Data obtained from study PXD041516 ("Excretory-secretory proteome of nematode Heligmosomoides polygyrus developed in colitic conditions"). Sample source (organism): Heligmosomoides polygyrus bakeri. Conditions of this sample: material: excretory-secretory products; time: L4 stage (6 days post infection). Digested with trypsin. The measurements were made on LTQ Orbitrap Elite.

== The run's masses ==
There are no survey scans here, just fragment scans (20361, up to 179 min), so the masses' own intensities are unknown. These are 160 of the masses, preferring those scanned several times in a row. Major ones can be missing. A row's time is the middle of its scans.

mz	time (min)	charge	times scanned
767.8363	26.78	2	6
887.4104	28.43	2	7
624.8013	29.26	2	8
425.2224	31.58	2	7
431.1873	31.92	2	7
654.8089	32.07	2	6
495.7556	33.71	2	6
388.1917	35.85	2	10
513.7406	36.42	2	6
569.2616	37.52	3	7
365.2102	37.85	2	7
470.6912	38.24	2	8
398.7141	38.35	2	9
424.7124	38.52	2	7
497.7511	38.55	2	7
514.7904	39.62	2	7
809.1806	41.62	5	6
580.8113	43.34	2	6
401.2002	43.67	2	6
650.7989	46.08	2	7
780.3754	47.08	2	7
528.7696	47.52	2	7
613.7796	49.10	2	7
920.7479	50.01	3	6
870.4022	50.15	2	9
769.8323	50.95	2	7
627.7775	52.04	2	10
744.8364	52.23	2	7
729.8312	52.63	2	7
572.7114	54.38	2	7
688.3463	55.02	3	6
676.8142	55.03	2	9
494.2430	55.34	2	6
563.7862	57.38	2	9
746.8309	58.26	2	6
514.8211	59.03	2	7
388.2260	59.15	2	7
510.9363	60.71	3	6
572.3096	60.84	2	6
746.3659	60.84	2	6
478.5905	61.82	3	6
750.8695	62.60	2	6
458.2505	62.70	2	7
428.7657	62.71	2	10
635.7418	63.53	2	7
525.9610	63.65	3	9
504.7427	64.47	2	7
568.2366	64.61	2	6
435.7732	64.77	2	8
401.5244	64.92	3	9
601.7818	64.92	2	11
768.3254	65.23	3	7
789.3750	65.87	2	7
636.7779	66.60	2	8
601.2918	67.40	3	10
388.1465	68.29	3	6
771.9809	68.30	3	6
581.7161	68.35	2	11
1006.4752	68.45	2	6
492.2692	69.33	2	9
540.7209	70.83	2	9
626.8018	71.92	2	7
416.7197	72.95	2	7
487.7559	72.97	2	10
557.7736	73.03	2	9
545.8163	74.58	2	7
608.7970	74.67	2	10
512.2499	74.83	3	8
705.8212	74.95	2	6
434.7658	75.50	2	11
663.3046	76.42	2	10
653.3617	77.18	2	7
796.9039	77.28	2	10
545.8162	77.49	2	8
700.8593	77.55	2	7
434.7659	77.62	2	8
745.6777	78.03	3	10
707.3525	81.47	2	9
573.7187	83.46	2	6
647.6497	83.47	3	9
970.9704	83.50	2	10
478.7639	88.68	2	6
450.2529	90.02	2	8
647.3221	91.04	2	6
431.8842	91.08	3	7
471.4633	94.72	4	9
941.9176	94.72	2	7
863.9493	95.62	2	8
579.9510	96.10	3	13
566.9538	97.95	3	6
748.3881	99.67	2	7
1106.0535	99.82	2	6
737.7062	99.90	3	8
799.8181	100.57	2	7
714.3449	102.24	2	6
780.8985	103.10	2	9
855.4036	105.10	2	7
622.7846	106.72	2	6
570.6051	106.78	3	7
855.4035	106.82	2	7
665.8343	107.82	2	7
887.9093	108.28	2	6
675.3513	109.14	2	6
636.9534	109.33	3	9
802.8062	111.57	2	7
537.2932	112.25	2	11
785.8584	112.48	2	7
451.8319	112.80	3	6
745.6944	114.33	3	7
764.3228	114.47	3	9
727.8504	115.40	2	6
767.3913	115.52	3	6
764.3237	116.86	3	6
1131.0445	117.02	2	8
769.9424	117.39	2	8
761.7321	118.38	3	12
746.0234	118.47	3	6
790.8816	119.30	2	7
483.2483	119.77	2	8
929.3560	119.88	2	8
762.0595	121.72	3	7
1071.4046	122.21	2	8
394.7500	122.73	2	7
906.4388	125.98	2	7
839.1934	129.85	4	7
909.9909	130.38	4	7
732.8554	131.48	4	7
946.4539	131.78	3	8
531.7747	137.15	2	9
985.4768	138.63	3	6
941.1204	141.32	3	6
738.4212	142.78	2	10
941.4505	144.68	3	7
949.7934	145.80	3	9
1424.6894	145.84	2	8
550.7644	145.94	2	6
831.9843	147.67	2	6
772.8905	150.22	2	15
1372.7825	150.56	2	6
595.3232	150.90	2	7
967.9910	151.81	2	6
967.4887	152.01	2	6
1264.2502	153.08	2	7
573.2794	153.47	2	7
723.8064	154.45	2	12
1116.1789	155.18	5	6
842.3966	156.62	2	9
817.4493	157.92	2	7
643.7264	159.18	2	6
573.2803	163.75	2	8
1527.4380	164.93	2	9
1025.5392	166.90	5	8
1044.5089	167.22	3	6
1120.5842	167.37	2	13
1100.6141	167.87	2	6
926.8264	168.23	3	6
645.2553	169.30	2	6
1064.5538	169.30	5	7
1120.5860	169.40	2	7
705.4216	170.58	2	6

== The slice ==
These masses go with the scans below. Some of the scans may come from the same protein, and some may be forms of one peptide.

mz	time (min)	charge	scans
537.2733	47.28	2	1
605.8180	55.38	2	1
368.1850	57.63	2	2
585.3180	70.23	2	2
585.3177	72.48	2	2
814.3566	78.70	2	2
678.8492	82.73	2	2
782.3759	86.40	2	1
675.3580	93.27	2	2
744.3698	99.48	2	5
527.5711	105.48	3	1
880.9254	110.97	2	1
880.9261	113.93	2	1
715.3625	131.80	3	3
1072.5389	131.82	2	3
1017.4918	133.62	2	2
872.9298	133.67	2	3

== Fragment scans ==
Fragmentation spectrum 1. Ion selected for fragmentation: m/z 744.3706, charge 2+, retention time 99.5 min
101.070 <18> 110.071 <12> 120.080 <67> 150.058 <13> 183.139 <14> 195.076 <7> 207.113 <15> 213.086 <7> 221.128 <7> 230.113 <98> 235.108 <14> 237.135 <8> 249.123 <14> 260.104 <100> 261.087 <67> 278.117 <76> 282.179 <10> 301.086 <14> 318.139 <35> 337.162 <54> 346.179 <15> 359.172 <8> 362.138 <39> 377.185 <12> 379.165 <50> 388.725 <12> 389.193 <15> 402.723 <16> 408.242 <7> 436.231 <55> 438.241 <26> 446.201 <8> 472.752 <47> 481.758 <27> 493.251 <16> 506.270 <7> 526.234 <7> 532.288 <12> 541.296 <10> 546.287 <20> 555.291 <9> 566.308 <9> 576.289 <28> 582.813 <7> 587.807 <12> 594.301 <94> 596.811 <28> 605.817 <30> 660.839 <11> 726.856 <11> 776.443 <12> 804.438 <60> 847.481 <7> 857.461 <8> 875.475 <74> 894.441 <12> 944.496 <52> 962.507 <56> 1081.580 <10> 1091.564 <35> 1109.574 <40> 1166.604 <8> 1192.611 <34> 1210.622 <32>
Ions assigned:
  150.058 y1 +M
  278.117 y2 +Q
  379.165 y3 +T
  526.234 y4 +F
  894.441 y8
  337.162 b3 +AQH
  436.231 b4 +V
  493.251 b5 +G
  594.301 b6 +T
  346.179 b7^2 +P
  804.438 b8 +I
  402.723 b8^2
  875.475 b9 +A
  438.241 b9^2
  962.507 b10 +S
  481.758 b10^2
  1109.574 b11 +F
  555.291 b11^2
  1210.622 b12 +T
  605.817 b12^2
  261.087 y2-NH3
  362.138 y3-NH3
  576.289 b6-H2O
  857.461 b9-H2O
  944.496 b10-H2O
  472.752 b10-H2O^2
  1091.564 b11-H2O
  546.287 b11-H2O^2
  1192.611 b12-H2O
  596.811 b12-H2O^2
  660.839 b13-H2O^2
  566.308 a6
  776.443 a8
  847.481 a9
  1081.580 a11
  207.113 internal-SF-CO
  221.128 internal-FT-CO
  230.113 internal-TQ
  235.108 internal-SF
  237.135 internal-HV
  249.123 internal-FT
  282.179 internal-PIA
  359.172 internal-FTQ-H2O
  377.185 internal-FTQ
  101.070 Imm-Q
  110.071 Imm-H
  120.080 Imm-F
Call: AQHVGTPIASFTQM, 0.99
Protein: Venom allergen/ancylostoma secreted protein-like 1 isoform 3 (G4XWW5)

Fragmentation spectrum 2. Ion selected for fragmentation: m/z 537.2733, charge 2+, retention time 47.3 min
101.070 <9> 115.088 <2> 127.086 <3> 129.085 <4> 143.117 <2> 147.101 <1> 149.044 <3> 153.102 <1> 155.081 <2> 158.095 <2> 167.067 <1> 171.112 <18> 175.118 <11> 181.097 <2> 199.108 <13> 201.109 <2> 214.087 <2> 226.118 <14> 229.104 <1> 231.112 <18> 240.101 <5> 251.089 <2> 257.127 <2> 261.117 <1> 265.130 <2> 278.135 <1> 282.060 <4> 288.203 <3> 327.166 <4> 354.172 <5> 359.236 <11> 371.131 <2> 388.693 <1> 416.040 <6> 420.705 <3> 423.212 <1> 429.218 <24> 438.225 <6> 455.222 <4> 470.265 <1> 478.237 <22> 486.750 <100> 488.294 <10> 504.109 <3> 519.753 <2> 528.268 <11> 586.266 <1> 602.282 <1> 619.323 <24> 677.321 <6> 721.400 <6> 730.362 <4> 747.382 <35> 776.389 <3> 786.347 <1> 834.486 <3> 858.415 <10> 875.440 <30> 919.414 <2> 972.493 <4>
Ions assigned:
  175.118 y1 +R
  288.203 y2 +I
  359.236 y3 +A
  619.323 y5 +ME
  747.382 y6 +Q
  875.440 y7 +Q
  438.225 y7^2
  972.493 y8 +P
  486.750 y8^2
  199.108 b2 +TP
  327.166 b3 +Q
  455.222 b4 +Q
  586.266 b5 +M
  786.347 b7 +EA
  730.362 y6-NH3
  858.415 y7-NH3
  429.218 y7-H2O^2
  478.237 y8-NH3^2
  181.097 b2-H2O
  171.112 a2
  528.268 parent-H2O^2
  226.118 internal-PQ
  101.070 Imm-Q
Call: TPQQMEAIR, 0.99
Protein: Annexin (HPBE_LOCUS16847, A0A3P8E4E5)

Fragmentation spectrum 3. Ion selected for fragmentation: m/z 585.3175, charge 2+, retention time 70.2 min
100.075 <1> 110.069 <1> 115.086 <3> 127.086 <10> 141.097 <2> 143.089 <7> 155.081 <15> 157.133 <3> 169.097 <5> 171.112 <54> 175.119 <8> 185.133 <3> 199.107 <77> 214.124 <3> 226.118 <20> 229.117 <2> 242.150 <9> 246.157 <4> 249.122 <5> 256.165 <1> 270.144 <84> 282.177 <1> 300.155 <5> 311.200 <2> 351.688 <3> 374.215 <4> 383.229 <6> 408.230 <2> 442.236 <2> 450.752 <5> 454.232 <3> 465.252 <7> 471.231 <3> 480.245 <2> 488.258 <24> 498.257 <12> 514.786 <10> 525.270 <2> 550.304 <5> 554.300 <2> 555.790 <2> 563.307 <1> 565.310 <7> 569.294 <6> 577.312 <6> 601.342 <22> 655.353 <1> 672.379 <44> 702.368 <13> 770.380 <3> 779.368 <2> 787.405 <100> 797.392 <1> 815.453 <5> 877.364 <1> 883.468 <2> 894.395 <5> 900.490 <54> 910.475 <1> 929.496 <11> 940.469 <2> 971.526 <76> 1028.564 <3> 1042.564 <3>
Ions assigned:
  175.119 y1 +R
  787.405 y9
  900.490 y10 +L
  450.752 y10^2
  971.526 y11 +A
  199.107 b2 +TP
  270.144 b3 +A
  383.229 b4 +L
  655.353 y7-H2O
  770.380 y9-NH3
  883.468 y10-NH3
  442.236 y10-NH3^2
  171.112 a2
  242.150 a3
  127.086 internal-GP-CO
  155.081 internal-GP
  169.097 internal-PA
Call: TPALGGSGGPSLR, 0.60
Protein: AC_N domain-containing protein (HPBE_LOCUS16827, A0A3P8BBH7), if the peptide is right

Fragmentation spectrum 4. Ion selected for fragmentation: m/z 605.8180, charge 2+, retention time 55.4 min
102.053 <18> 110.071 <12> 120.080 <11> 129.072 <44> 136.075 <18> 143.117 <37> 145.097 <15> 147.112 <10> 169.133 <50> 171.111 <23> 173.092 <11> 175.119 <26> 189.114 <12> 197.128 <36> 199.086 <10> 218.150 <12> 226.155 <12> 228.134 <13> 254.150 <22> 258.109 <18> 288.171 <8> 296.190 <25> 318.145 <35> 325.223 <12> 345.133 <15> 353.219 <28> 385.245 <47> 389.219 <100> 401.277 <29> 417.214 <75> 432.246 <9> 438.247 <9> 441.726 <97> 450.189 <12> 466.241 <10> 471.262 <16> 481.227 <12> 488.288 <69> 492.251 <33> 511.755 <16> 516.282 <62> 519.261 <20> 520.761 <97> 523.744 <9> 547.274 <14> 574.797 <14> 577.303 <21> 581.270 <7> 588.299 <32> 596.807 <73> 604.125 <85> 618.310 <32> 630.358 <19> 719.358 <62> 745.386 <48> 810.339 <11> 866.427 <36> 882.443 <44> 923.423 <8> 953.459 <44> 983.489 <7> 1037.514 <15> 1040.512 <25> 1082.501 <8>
Ions assigned:
  175.119 y1 +R
  630.358 y5
  745.386 y6 +D
  882.443 y7 +H
  441.726 y7^2
  983.489 y8 +T
  492.251 y8^2
  1040.512 y9 +G
  520.761 y9^2
  577.303 y10^2 +L
  171.111 b2 +GL
  228.134 b3 +G
  466.241 b5 +TH
  581.270 b6 +D
  810.339 b8 +ND
  923.423 b9 +L
  511.755 y9-H2O^2
  143.117 a2
  438.247 a5
  596.807 parent-H2O^2
  110.071 Imm-H
Call: GLGTHDNDLIR, 0.90
Protein: Annexin (HPBE_LOCUS16847, A0A3P8E4E5)

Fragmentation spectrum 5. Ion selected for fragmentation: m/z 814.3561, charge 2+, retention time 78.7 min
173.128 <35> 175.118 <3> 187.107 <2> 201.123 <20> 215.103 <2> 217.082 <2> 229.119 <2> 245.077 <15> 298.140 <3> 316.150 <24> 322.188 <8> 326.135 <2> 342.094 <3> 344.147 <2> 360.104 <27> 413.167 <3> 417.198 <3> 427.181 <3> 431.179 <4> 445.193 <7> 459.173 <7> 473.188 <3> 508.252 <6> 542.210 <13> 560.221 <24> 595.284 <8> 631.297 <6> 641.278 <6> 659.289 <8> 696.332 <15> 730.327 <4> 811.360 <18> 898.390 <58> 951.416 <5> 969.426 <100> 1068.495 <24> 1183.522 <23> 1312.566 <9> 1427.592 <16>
Ions assigned:
  175.118 y1 +R
  322.188 y2 +F
  508.252 y4 +GE
  595.284 y5 +S
  696.332 y6 +T
  811.360 y7 +D
  898.390 y8 +S
  969.426 y9 +A
  1068.495 y10 +V
  1183.522 y11 +D
  1312.566 y12 +E
  1427.592 y13 +D
  201.123 b2 +SL
  316.150 b3 +D
  445.193 b4 +E
  560.221 b5 +D
  659.289 b6 +V
  730.327 b7 +A
  951.416 y9-H2O
  298.140 b3-H2O
  427.181 b4-H2O
  542.210 b5-H2O
  641.278 b6-H2O
  173.128 a2
  417.198 a4
  631.297 a6
  187.107 internal-DV-CO
  215.103 internal-DV
  217.082 internal-DT
  229.119 internal-LD
  245.077 internal-DE
  326.135 internal-EDV-H2O
  342.094 internal-DED-H2O
  344.147 internal-EDV
  360.104 internal-DED
  459.173 internal-DEDV
  473.188 internal-LDED
Call: SLDEDVASDTSGEFR, 0.99
Protein: Annexin (HPBE_LOCUS16847, A0A3P8E4E5)

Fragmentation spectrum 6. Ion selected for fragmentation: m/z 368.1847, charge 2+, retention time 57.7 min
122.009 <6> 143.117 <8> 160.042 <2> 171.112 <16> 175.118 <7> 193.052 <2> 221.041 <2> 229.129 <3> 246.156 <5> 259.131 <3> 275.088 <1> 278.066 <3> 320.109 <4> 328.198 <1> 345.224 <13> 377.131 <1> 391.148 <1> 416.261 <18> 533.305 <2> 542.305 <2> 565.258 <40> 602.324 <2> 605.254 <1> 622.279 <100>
Ions assigned:
  175.118 y1 +R
  246.156 y2 +A
  345.224 y3 +V
  416.261 y4 +A
  565.258 y5 +C(mmts)
  622.279 y6 +G
  171.112 b2 +LG
  320.109 b3 +C(mmts)
  391.148 b4 +A
  229.129 y2-NH3
  328.198 y3-NH3
  605.254 y6-NH3
  143.117 a2
  221.041 internal-C(mmts)A
  377.131 internal-GC(mmts)AV
Call: LGC(mmts)AVAR, 0.99
Protein: Venom allergen/ancylostoma secreted protein-like 1 isoform 3 (G4XWW5)

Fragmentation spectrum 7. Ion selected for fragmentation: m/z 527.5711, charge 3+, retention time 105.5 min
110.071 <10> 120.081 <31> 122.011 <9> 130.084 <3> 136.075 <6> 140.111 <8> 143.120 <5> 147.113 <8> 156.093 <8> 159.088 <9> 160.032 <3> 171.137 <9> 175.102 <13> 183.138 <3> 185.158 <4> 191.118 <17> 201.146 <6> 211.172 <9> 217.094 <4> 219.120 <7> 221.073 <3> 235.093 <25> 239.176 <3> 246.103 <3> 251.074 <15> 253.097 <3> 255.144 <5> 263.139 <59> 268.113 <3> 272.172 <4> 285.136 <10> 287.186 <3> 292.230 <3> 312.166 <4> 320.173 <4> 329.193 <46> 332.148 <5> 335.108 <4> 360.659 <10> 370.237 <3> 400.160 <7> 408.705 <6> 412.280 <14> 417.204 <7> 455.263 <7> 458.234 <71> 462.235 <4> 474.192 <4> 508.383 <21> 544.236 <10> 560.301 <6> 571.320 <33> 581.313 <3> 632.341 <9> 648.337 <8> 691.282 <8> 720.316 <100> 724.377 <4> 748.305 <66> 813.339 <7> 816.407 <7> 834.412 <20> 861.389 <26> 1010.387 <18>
Ions assigned:
  272.172 y2 +PR
  329.193 y3 +G
  458.234 y4 +E
  571.320 y5 +I
  720.316 y6 +C(mmts)
  360.659 y6^2
  417.204 y7^2 +I
  285.136 b2 +FH
  400.160 b3 +D
  691.282 b6 +SGF
  748.305 b7 +G
  861.389 b8 +I
  1010.387 b9 +C(mmts)
  255.144 y2-NH3
  312.166 y3-NH3
  235.093 b4-H2O^2
  110.071 Imm-H
  120.081 Imm-F
Call: FHDSGFGIC(mmts)IEGPR, 0.99
Protein: PNP_UDP_1 domain-containing protein (HPBE_LOCUS27008, A0A183GWD9)

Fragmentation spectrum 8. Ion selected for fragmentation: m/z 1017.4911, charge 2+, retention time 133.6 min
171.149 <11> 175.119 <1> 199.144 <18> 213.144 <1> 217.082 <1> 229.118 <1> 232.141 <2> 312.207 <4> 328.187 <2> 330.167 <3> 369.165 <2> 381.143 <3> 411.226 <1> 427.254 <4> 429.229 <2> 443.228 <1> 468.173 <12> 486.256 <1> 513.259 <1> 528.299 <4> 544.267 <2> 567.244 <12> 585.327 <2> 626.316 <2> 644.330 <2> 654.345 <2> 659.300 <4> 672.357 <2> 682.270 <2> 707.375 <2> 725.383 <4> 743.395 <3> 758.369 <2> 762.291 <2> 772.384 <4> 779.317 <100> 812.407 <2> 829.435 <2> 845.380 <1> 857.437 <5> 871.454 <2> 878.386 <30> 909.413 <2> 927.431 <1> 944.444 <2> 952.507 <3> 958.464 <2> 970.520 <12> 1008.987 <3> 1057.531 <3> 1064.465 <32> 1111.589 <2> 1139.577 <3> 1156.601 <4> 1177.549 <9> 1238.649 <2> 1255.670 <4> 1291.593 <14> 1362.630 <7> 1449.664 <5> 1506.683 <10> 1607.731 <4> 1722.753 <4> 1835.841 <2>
Ions assigned: no assignments
Call: no reliable match

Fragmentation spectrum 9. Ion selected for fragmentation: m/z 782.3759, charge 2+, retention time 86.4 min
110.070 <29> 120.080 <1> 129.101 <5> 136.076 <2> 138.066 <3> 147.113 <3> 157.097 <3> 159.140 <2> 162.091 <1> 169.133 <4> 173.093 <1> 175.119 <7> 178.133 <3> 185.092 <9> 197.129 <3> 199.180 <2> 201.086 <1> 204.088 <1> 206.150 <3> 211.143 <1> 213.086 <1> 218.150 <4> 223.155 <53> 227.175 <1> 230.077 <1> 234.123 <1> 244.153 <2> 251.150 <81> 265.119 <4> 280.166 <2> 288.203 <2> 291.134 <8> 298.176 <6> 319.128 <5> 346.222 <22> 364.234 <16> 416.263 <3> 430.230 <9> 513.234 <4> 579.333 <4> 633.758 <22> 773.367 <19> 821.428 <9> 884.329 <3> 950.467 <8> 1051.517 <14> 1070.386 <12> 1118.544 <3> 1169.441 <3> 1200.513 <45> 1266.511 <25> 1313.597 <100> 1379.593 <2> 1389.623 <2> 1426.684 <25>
Ions assigned:
  175.119 y1 +R
  288.203 y2 +L
  416.263 y3 +Q
  821.428 y6 +NQY
  950.467 y7 +E
  1051.517 y8 +T
  1200.513 y9 +C(mmts)
  1313.597 y10 +L
  1426.684 y11 +L
  251.150 b2 +HL
  364.234 b3 +L
  513.234 b4 +C(mmts)
  1389.623 b11
  346.222 b3-H2O
  223.155 a2
  773.367 parent-H2O^2
  199.180 internal-LL-CO
  227.175 internal-LL
  110.070 Imm-H
  136.076 Imm-Y
Call: HLLC(mmts)TENQYQLR, 0.99
Protein: Annexin (HPBE_LOCUS16847, A0A3P8E4E5)

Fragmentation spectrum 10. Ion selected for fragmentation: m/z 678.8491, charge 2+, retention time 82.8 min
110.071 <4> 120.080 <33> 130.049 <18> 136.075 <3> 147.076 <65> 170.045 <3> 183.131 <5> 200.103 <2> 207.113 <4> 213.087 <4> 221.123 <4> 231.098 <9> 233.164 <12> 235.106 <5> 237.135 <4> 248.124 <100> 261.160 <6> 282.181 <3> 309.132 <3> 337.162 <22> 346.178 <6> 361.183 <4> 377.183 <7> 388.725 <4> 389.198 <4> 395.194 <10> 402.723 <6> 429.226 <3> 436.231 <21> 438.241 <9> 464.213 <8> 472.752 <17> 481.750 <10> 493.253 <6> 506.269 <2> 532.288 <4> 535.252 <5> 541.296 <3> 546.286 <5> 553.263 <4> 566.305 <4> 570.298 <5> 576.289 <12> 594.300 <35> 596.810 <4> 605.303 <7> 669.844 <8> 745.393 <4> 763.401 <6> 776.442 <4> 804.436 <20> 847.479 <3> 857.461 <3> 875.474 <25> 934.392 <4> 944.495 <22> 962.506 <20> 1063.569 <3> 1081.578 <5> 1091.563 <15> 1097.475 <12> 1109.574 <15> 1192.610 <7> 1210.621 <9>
Against scan 1, the neutral mass is about 131.04 Da lighter. Shared peaks include that scan's b7^2, b8, b8^2, b9, b9^2, b10, b11 and b12. Moved by the same mass: scan 1's y2 to 147.076 (y1 here), y3 to 248.124 (y2 here), y4 to 395.194 (y3 here), y8 to 763.401 (y7 here).
Ions assigned:
  147.076 y1 +Q
  248.124 y2 +T
  395.194 y3 +F
  553.263 y5 +AS
  763.401 y7 +PI
  200.103 b2 +AQ
  337.162 b3 +H
  436.231 b4 +V
  493.253 b5 +G
  594.300 b6 +T
  346.178 b7^2 +P
  804.436 b8 +I
  402.723 b8^2
  875.474 b9 +A
  438.241 b9^2
  962.506 b10 +S
  1109.574 b11 +F
  1210.621 b12 +T
  130.049 y1-NH3
  231.098 y2-NH3
  377.183 y3-H2O
  464.213 y4-H2O
  535.252 y5-H2O
  745.393 y7-H2O
  570.298 y11-H2O^2
  576.289 b6-H2O
  857.461 b9-H2O
  944.495 b10-H2O
  472.752 b10-H2O^2
  1091.563 b11-H2O
  546.286 b11-H2O^2
  1192.610 b12-H2O
  596.810 b12-H2O^2
  566.305 a6
  776.442 a8
  847.479 a9
  1081.578 a11
  669.844 parent-H2O^2
  207.113 internal-SF-CO
  235.106 internal-SF
  237.135 internal-HV
  282.181 internal-PIA
  110.071 Imm-H
  120.080 Imm-F
Call: AQHVGTPIASFTQ, 0.99
Protein: Venom allergen/ancylostoma secreted protein-like 1 isoform 3 (G4XWW5)

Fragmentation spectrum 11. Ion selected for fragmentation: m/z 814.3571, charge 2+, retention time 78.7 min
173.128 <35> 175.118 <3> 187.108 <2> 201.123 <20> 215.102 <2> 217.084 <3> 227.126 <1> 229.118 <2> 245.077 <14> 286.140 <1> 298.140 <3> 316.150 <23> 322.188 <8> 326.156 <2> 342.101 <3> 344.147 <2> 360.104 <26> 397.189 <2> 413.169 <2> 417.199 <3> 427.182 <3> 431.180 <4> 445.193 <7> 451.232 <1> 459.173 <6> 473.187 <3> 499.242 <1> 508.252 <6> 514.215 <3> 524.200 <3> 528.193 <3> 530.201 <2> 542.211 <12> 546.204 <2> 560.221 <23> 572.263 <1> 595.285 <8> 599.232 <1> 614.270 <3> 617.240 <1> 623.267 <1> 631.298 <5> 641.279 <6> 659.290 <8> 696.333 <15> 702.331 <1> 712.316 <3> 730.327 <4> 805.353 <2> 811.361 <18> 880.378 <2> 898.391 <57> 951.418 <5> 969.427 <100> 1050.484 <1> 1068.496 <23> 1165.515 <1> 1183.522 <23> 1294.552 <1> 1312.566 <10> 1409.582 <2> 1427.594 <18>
The same precursor as scan 5 and at about the same time. The peaks in common include that scan's y6, y7, y8, y9, y10, y11, y12 and y13.
Ions assigned:
  175.118 y1 +R
  322.188 y2 +F
  451.232 y3 +E
  508.252 y4 +G
  595.285 y5 +S
  696.333 y6 +T
  811.361 y7 +D
  898.391 y8 +S
  969.427 y9 +A
  1068.496 y10 +V
  1183.522 y11 +D
  1312.566 y12 +E
  1427.594 y13 +D
  201.123 b2 +SL
  316.150 b3 +D
  445.193 b4 +E
  560.221 b5 +D
  659.290 b6 +V
  730.327 b7 +A
  880.378 y8-H2O
  951.418 y9-H2O
  1050.484 y10-H2O
  1165.515 y11-H2O
  1294.552 y12-H2O
  1409.582 y13-H2O
  298.140 b3-H2O
  427.182 b4-H2O
  542.211 b5-H2O
  641.279 b6-H2O
  712.316 b7-H2O
  173.128 a2
  417.199 a4
  631.298 a6
  702.331 a7
  805.353 parent-H2O^2
  187.108 internal-DV-CO
  215.102 internal-DV
  217.084 internal-DT
  229.118 internal-LD
  245.077 internal-DE
  286.140 internal-DVA
  344.147 internal-EDV
  360.104 internal-DED
  459.173 internal-DEDV
  473.187 internal-LDED
Call: SLDEDVASDTSGEFR, 0.99
Protein: Annexin (HPBE_LOCUS16847, A0A3P8E4E5)

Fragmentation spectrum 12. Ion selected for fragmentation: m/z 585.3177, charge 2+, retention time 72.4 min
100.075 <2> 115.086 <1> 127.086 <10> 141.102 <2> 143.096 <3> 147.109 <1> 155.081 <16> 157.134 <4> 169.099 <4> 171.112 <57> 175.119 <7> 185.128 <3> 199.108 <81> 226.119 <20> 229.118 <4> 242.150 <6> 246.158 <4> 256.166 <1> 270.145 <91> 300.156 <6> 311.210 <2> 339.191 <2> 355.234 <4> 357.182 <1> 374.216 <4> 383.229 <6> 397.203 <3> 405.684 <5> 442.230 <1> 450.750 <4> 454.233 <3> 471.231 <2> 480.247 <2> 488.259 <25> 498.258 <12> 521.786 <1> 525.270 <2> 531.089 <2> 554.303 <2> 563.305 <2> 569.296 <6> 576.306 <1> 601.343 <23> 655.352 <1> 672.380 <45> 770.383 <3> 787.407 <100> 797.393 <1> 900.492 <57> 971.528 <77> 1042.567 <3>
Ions assigned:
  175.119 y1 +R
  787.407 y9
  900.492 y10 +L
  450.750 y10^2
  971.528 y11 +A
  199.108 b2 +TP
  270.145 b3 +A
  383.229 b4 +L
  655.352 y7-H2O
  357.182 y8-NH3^2
  770.383 y9-NH3
  171.112 a2
  242.150 a3
  355.234 a4
  127.086 internal-GP-CO
  141.102 internal-PA-CO
  155.081 internal-GP
  157.134 internal-AL-CO
  169.099 internal-PA
  185.128 internal-AL
Call: TPALGGSGGPSLR, 0.75
Protein: AC_N domain-containing protein (HPBE_LOCUS16827, A0A3P8BBH7), if the peptide is right

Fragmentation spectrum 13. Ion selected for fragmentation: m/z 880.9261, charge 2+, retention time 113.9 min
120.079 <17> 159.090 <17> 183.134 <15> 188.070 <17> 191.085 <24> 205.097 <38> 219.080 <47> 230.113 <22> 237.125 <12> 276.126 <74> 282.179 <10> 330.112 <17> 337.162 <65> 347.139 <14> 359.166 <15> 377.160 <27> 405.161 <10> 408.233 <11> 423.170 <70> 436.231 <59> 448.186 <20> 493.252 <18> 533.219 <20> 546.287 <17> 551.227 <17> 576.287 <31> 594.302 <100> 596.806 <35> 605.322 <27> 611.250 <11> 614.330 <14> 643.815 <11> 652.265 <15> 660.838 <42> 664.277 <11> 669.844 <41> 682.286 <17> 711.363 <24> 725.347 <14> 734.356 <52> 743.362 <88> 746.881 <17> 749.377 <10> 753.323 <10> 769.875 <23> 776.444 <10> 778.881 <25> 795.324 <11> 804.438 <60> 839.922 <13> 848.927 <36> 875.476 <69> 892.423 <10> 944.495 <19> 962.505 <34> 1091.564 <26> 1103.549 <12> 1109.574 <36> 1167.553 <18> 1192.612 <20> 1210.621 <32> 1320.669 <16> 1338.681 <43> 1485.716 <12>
Against scan 1, this peptide measures about 273.11 Da heavier. Shared peaks include scan 1's b4, b5, b6, b8, b9, b10, b11 and b12. Shifted by that mass: scan 1's y1 to 423.170 (y3 here), y2 to 551.227 (y4 here), y8 to 1167.553 (y10 here).
Ions assigned:
  205.097 y1 +W
  423.170 y3 +M(ox)A
  551.227 y4 +Q
  1167.553 y10
  337.162 b3 +AQH
  436.231 b4 +V
  493.252 b5 +G
  594.302 b6 +T
  804.438 b8 +PI
  875.476 b9 +A
  962.505 b10 +S
  1109.574 b11 +F
  1210.621 b12 +T
  1338.681 b13 +Q
  669.844 b13^2
  1485.716 b14 +M(ox)
  743.362 b14^2
  778.881 b15^2 +A
  405.161 y3-H2O
  533.219 y4-H2O
  1103.549 y10-CH4SO
  576.287 b6-H2O
  944.495 b10-H2O
  1091.564 b11-H2O
  546.287 b11-H2O^2
  1192.612 b12-H2O
  596.806 b12-H2O^2
  1320.669 b13-H2O
  660.838 b13-H2O^2
  734.356 b14-H2O^2
  769.875 b15-H2O^2
  408.233 a4
  776.444 a8
  848.927 parent-CH4SO^2
  191.085 internal-M(ox)A-CO
  219.080 internal-M(ox)A
  230.113 internal-TQ
  282.179 internal-PIA
  347.139 internal-QM(ox)A
  448.186 internal-TQM(ox)A
  120.079 Imm-F
  159.090 Imm-W
Call: AQHVGTPIASFTQM(ox)AW, 0.99
Protein: Venom allergen/ancylostoma secreted protein-like 1 isoform 3 (G4XWW5)

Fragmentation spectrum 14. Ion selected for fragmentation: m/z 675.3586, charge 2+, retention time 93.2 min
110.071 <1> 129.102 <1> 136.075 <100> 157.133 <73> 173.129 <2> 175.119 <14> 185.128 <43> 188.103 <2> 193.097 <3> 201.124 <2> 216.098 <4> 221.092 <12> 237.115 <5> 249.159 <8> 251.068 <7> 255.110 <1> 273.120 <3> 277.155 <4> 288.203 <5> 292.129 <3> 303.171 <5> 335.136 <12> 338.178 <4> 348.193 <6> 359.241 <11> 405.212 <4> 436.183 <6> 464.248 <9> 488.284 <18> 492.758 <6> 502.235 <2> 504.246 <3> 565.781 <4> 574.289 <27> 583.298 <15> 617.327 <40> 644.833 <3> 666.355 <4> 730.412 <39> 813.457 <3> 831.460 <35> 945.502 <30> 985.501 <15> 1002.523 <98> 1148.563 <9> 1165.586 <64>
Ions assigned:
  175.119 y1 +R
  288.203 y2 +I
  359.241 y3 +A
  488.284 y4 +E
  617.327 y5 +E
  730.412 y6 +L
  831.460 y7 +T
  945.502 y8 +N
  1002.523 y9 +G
  1165.586 y10 +Y
  583.298 y10^2
  185.128 b2 +AL
  348.193 b3 +Y
  405.212 b4 +G
  464.248 y8-H2O^2
  985.501 y9-NH3
  492.758 y9-H2O^2
  1148.563 y10-NH3
  574.289 y10-H2O^2
  502.235 b5-NH3
  157.133 a2
  666.355 parent-H2O^2
  188.103 internal-NT-CO
  193.097 internal-YG-CO
  216.098 internal-NT
  221.092 internal-YG
  249.159 internal-LY-CO
  255.110 internal-GNT-H2O
  273.120 internal-GNT
  277.155 internal-LY
  335.136 internal-YGN
  436.183 internal-YGNT
  136.075 Imm-Y
Call: ALYGNTLEEAIR, 0.99
Protein: Annexin (HPBE_LOCUS16847, A0A3P8E4E5)

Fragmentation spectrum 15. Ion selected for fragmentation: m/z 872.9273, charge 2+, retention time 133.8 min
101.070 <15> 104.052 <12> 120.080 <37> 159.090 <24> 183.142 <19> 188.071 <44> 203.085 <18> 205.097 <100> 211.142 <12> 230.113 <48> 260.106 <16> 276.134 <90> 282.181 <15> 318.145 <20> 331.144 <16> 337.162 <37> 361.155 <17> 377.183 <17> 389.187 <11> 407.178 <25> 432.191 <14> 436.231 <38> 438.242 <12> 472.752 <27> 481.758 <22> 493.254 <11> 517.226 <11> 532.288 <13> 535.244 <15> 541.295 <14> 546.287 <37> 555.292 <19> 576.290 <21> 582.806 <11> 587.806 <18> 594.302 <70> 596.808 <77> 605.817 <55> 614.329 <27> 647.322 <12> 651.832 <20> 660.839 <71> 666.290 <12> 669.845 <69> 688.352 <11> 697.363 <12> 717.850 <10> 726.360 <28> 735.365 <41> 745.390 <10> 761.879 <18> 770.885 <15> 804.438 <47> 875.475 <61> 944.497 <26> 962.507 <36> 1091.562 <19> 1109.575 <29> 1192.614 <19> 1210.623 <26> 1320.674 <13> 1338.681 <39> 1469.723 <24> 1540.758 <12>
Against scan 13, the neutral mass is about 16.00 Da lighter. Shared peaks include that scan's b8, b9, b10, b11, b12, b13, b13^2 and y1. Shifted by that mass, divided by the ion's charge: that scan's b14 to 1469.723, b14^2 to 735.365, b15^2 to 770.885, y3 to 407.178.
Ions assigned:
  205.097 y1 +W
  276.134 y2 +A
  407.178 y3 +M
  337.162 b3 +AQH
  436.231 b4 +V
  493.254 b5 +G
  594.302 b6 +T
  804.438 b8 +PI
  875.475 b9 +A
  438.242 b9^2
  962.507 b10 +S
  481.758 b10^2
  1109.575 b11 +F
  555.292 b11^2
  1210.623 b12 +T
  605.817 b12^2
  1338.681 b13 +Q
  669.845 b13^2
  1469.723 b14 +M
  735.365 b14^2
  1540.758 b15 +A
  770.885 b15^2
  517.226 y4-H2O
  576.290 b6-H2O
  944.497 b10-H2O
  472.752 b10-H2O^2
  1091.562 b11-H2O
  546.287 b11-H2O^2
  1192.614 b12-H2O
  596.808 b12-H2O^2
  1320.674 b13-H2O
  660.839 b13-H2O^2
  726.360 b14-H2O^2
  761.879 b15-H2O^2
  203.085 internal-MA
  230.113 internal-TQ
  260.106 internal-QM
  282.181 internal-PIA
  331.144 internal-QMA
  361.155 internal-TQM
  377.183 internal-FTQ
  432.191 internal-TQMA
  101.070 Imm-Q
  104.052 Imm-M
  120.080 Imm-F
  159.090 Imm-W
Call: AQHVGTPIASFTQMAW, 0.99
Protein: Venom allergen/ancylostoma secreted protein-like 1 isoform 3 (G4XWW5)

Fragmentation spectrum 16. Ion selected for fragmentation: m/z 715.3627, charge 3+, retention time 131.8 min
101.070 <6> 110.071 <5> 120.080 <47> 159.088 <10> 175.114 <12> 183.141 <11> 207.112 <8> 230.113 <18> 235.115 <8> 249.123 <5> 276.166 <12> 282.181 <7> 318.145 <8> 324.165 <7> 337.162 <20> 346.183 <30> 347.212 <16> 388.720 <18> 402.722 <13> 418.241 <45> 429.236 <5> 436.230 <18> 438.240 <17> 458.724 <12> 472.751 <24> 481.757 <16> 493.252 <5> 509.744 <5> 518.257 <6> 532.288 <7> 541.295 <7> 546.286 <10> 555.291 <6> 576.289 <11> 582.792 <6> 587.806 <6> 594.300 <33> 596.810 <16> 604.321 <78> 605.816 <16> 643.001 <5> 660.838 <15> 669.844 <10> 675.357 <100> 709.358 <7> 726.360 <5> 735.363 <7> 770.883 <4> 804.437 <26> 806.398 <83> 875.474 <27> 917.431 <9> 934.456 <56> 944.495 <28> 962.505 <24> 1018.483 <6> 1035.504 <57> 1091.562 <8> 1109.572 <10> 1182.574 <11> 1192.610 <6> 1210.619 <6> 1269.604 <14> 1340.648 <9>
Against scan 15, this peptide measures about 399.23 Da heavier. Recurring here: scan 15's b10^2, b11, b11^2, b12, b12^2, b13^2, b14^2 and b15^2. Shifted by that mass: that scan's y1 to 604.321 (y5 here), y2 to 675.357 (y6 here), y3 to 806.398 (y7 here).
Ions assigned:
  276.166 y2 +TR
  418.241 y4 +AA
  604.321 y5 +W
  675.357 y6 +A
  806.398 y7 +M
  934.456 y8 +Q
  1035.504 y9 +T
  518.257 y9^2
  1182.574 y10 +F
  1269.604 y11 +S
  1340.648 y12 +A
  337.162 b3 +AQH
  436.230 b4 +V
  493.252 b5 +G
  594.300 b6 +T
  346.183 b7^2 +P
  804.437 b8 +I
  402.722 b8^2
  875.474 b9 +A
  438.240 b9^2
  962.505 b10 +S
  481.757 b10^2
  1109.572 b11 +F
  555.291 b11^2
  1210.619 b12 +T
  605.816 b12^2
  669.844 b13^2 +Q
  735.363 b14^2 +M
  770.883 b15^2 +A
  917.431 y8-NH3
  458.724 y8-H2O^2
  1018.483 y9-NH3
  509.744 y9-NH3^2
  576.289 b6-H2O
  429.236 b9-H2O^2
  944.495 b10-H2O
  472.751 b10-H2O^2
  1091.562 b11-H2O
  546.286 b11-H2O^2
  1192.610 b12-H2O
  596.810 b12-H2O^2
  660.838 b13-H2O^2
  726.360 b14-H2O^2
  709.358 parent-H2O^3
  230.113 internal-TQ
  249.123 internal-FT
  282.181 internal-PIA
  101.070 Imm-Q
  110.071 Imm-H
  120.080 Imm-F
Call: AQHVGTPIASFTQMAWAATR, 0.99
Protein: Venom allergen/ancylostoma secreted protein-like 1 isoform 3 (G4XWW5)

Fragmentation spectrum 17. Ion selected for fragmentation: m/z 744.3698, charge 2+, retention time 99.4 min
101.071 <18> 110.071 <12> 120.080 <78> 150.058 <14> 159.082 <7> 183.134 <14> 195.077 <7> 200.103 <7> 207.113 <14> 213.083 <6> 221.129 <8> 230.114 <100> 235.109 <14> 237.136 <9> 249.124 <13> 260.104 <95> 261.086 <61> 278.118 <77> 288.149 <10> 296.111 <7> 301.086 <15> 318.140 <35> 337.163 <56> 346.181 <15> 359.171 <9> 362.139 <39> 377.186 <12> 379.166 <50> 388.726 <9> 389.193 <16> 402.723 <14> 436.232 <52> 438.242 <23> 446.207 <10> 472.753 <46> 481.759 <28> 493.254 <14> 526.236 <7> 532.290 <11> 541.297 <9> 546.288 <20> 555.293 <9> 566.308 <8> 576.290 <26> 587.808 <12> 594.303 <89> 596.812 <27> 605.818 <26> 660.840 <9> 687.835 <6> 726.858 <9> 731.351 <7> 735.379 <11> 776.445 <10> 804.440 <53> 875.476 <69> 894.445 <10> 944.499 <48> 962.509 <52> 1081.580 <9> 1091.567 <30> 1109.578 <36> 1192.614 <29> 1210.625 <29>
The same precursor as scan 1 and at about the same time. Shared peaks include that scan's b11^2, b12, b12^2, y1, y2, y3, y4 and y8.
Ions assigned:
  150.058 y1 +M
  278.118 y2 +Q
  379.166 y3 +T
  526.236 y4 +F
  894.445 y8
  200.103 b2 +AQ
  337.163 b3 +H
  436.232 b4 +V
  493.254 b5 +G
  594.303 b6 +T
  346.181 b7^2 +P
  804.440 b8 +I
  402.723 b8^2
  875.476 b9 +A
  438.242 b9^2
  962.509 b10 +S
  481.759 b10^2
  1109.578 b11 +F
  555.293 b11^2
  1210.625 b12 +T
  605.818 b12^2
  362.139 y3-NH3
  576.290 b6-H2O
  944.499 b10-H2O
  472.753 b10-H2O^2
  1091.567 b11-H2O
  546.288 b11-H2O^2
  1192.614 b12-H2O
  596.812 b12-H2O^2
  660.840 b13-H2O^2
  566.308 a6
  776.445 a8
  1081.580 a11
  207.113 internal-SF-CO
  221.129 internal-FT-CO
  230.114 internal-TQ
  235.109 internal-SF
  237.136 internal-HV
  249.124 internal-FT
  359.171 internal-FTQ-H2O
  377.186 internal-FTQ
  101.071 Imm-Q
  110.071 Imm-H
  120.080 Imm-F
Call: AQHVGTPIASFTQM, 0.99
Protein: Venom allergen/ancylostoma secreted protein-like 1 isoform 3 (G4XWW5)

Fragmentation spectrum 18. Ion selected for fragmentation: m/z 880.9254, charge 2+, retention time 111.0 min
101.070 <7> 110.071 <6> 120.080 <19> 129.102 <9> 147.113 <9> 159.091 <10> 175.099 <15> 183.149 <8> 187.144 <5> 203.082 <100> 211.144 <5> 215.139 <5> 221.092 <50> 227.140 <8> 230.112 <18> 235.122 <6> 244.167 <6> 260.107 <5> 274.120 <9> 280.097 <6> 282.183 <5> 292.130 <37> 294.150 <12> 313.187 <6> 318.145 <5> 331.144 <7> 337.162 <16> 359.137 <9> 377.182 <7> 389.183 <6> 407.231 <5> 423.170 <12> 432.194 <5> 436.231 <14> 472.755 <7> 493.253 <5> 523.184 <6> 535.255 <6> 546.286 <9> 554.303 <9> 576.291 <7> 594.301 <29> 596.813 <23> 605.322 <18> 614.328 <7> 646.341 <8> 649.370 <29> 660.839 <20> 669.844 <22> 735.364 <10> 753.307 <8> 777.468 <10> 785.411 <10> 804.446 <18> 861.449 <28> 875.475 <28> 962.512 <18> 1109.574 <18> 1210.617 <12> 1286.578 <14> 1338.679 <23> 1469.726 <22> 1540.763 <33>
The same precursor as scan 13, but 3 min earlier. A modification may sit on another residue here, which would move the fragments between the two sites. Recurring here: scan 13's b6, b9, b10, b11, b12, b13, b13^2 and y3.
Ions assigned:
  221.092 y1 +W(ox)
  292.130 y2 +A
  423.170 y3 +M
  337.162 b3 +AQH
  436.231 b4 +V
  493.253 b5 +G
  594.301 b6 +T
  875.475 b9 +PIA
  962.512 b10 +S
  1109.574 b11 +F
  1210.617 b12 +T
  1338.679 b13 +Q
  669.844 b13^2
  1469.726 b14 +M
  735.364 b14^2
  1540.763 b15 +A
  203.082 y1-H2O
  274.120 y2-H2O
  576.291 b6-H2O
  472.755 b10-H2O^2
  546.286 b11-H2O^2
  596.813 b12-H2O^2
  660.839 b13-H2O^2
  183.149 internal-PI-CO
  211.144 internal-PI
  230.112 internal-TQ
  260.107 internal-QM
  282.183 internal-PIA
  331.144 internal-QMA
  377.182 internal-FTQ
  432.194 internal-TQMA
  101.070 Imm-Q
  110.071 Imm-H
  120.080 Imm-F
  159.091 Imm-W
Call: AQHVGTPIASFTQMAW(ox), 0.99
Protein: Venom allergen/ancylostoma secreted protein-like 1 isoform 3 (G4XWW5)

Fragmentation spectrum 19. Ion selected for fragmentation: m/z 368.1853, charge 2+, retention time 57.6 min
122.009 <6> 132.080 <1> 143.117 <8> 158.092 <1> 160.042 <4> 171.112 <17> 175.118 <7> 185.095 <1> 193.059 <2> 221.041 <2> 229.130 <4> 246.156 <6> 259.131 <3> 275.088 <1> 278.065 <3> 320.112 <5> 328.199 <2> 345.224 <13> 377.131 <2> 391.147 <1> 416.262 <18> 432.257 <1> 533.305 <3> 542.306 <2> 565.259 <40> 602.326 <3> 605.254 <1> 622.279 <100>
The same precursor as scan 6 and at about the same time. The peaks in common include scan 6's b3, b4, y1, y2, y3, y4, y5 and y6.
Ions assigned:
  175.118 y1 +R
  246.156 y2 +A
  345.224 y3 +V
  416.262 y4 +A
  565.259 y5 +C(mmts)
  622.279 y6 +G
  171.112 b2 +LG
  320.112 b3 +C(mmts)
  391.147 b4 +A
  158.092 y1-NH3
  229.130 y2-NH3
  328.199 y3-NH3
  605.254 y6-NH3
  143.117 a2
  221.041 internal-C(mmts)A
  278.065 internal-GC(mmts)A
  377.131 internal-GC(mmts)AV
Call: LGC(mmts)AVAR, 0.99
Protein: Venom allergen/ancylostoma secreted protein-like 1 isoform 3 (G4XWW5)

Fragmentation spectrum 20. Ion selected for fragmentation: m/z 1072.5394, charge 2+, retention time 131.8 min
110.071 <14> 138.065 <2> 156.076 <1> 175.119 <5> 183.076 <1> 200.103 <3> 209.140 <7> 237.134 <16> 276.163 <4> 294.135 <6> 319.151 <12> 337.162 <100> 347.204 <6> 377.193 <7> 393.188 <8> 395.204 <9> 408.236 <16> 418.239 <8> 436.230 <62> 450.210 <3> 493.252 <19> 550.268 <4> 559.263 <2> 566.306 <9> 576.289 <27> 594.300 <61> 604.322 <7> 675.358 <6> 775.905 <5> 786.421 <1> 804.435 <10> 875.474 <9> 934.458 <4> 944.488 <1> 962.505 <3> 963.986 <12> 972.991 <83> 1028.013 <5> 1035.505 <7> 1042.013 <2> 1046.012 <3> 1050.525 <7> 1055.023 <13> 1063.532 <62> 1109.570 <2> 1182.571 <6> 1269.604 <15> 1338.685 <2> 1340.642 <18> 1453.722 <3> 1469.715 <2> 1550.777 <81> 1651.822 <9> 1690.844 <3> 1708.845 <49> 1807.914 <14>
Same neutral mass as scan 16, in a different charge state and at about the same time. Shared peaks include that scan's y4, y5, y6, y8, y9, y10, y11 and y12.
Ions assigned:
  175.119 y1 +R
  347.204 y3 +AT
  418.239 y4 +A
  604.322 y5 +W
  675.358 y6 +A
  934.458 y8 +QM
  1035.505 y9 +T
  1182.571 y10 +F
  1269.604 y11 +S
  1340.642 y12 +A
  1453.722 y13 +I
  1550.777 y14 +P
  1651.822 y15 +T
  1708.845 y16 +G
  1807.914 y17 +V
  972.991 y18^2 +H
  200.103 b2 +AQ
  337.162 b3 +H
  436.230 b4 +V
  493.252 b5 +G
  594.300 b6 +T
  804.435 b8 +PI
  875.474 b9 +A
  962.505 b10 +S
  1109.570 b11 +F
  1338.685 b13 +TQ
  1469.715 b14 +M
  1690.844 y16-H2O
  963.986 y18-H2O^2
  1028.013 y19-H2O^2
  183.076 b2-NH3
  319.151 b3-H2O
  576.289 b6-H2O
  786.421 b8-H2O
  944.488 b10-H2O
  408.236 a4
  566.306 a6
  1063.532 parent-H2O^2
  209.140 internal-HV-CO
  237.134 internal-HV
  395.204 internal-HVGT
  110.071 Imm-H
Call: AQHVGTPIASFTQMAWAATR, 0.99
Protein: Venom allergen/ancylostoma secreted protein-like 1 isoform 3 (G4XWW5)

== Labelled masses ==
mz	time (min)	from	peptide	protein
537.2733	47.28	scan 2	TPQQMEAIR	Annexin (A0A3P8E4E5)
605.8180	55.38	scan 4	GLGTHDNDLIR	Annexin (A0A3P8E4E5)
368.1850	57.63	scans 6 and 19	LGC(mmts)AVAR	Venom allergen/ancylostoma secreted protein-like 1 isoform 3 (G4XWW5)
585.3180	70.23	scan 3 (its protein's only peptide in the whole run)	TPALGGSGGPSLR (uncertain)	AC_N domain-containing protein (A0A3P8BBH7), if the peptide is right (rests on one peptide)
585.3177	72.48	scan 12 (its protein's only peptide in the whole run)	TPALGGSGGPSLR (uncertain)	AC_N domain-containing protein (A0A3P8BBH7), if the peptide is right (rests on one peptide)
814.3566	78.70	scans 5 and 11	SLDEDVASDTSGEFR	Annexin (A0A3P8E4E5)
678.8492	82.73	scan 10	AQHVGTPIASFTQ	Venom allergen/ancylostoma secreted protein-like 1 isoform 3 (G4XWW5)
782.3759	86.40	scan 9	HLLC(mmts)TENQYQLR	Annexin (A0A3P8E4E5)
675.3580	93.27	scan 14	ALYGNTLEEAIR	Annexin (A0A3P8E4E5)
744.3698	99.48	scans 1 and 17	AQHVGTPIASFTQM	Venom allergen/ancylostoma secreted protein-like 1 isoform 3 (G4XWW5)
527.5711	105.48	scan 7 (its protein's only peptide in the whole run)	FHDSGFGIC(mmts)IEGPR	PNP_UDP_1 domain-containing protein (A0A183GWD9) (rests on one peptide)
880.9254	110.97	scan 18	AQHVGTPIASFTQMAW(ox)	Venom allergen/ancylostoma secreted protein-like 1 isoform 3 (G4XWW5)
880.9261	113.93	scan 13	AQHVGTPIASFTQM(ox)AW	Venom allergen/ancylostoma secreted protein-like 1 isoform 3 (G4XWW5)
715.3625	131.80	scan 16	AQHVGTPIASFTQMAWAATR	Venom allergen/ancylostoma secreted protein-like 1 isoform 3 (G4XWW5)
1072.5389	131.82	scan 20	AQHVGTPIASFTQMAWAATR	Venom allergen/ancylostoma secreted protein-like 1 isoform 3 (G4XWW5)
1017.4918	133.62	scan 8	unassigned	-
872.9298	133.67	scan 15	AQHVGTPIASFTQMAW	Venom allergen/ancylostoma secreted protein-like 1 isoform 3 (G4XWW5)

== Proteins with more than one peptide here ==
- Scans 1, 6, 10, 13, 15, 16, 17, 18, 19 and 20: 5 peptides of Venom allergen/ancylostoma secreted protein-like 1 isoform 3 (G4XWW5). These scans cover residues 384-403 and 405-411 of its 459 residues.
- Scans 2, 4, 5, 9, 11 and 14: 5 peptides of Annexin (HPBE_LOCUS16847, A0A3P8E4E5). These scans cover residues 66-74, 84-98, 146-157, 211-221 and 240-251 of its 256 residues.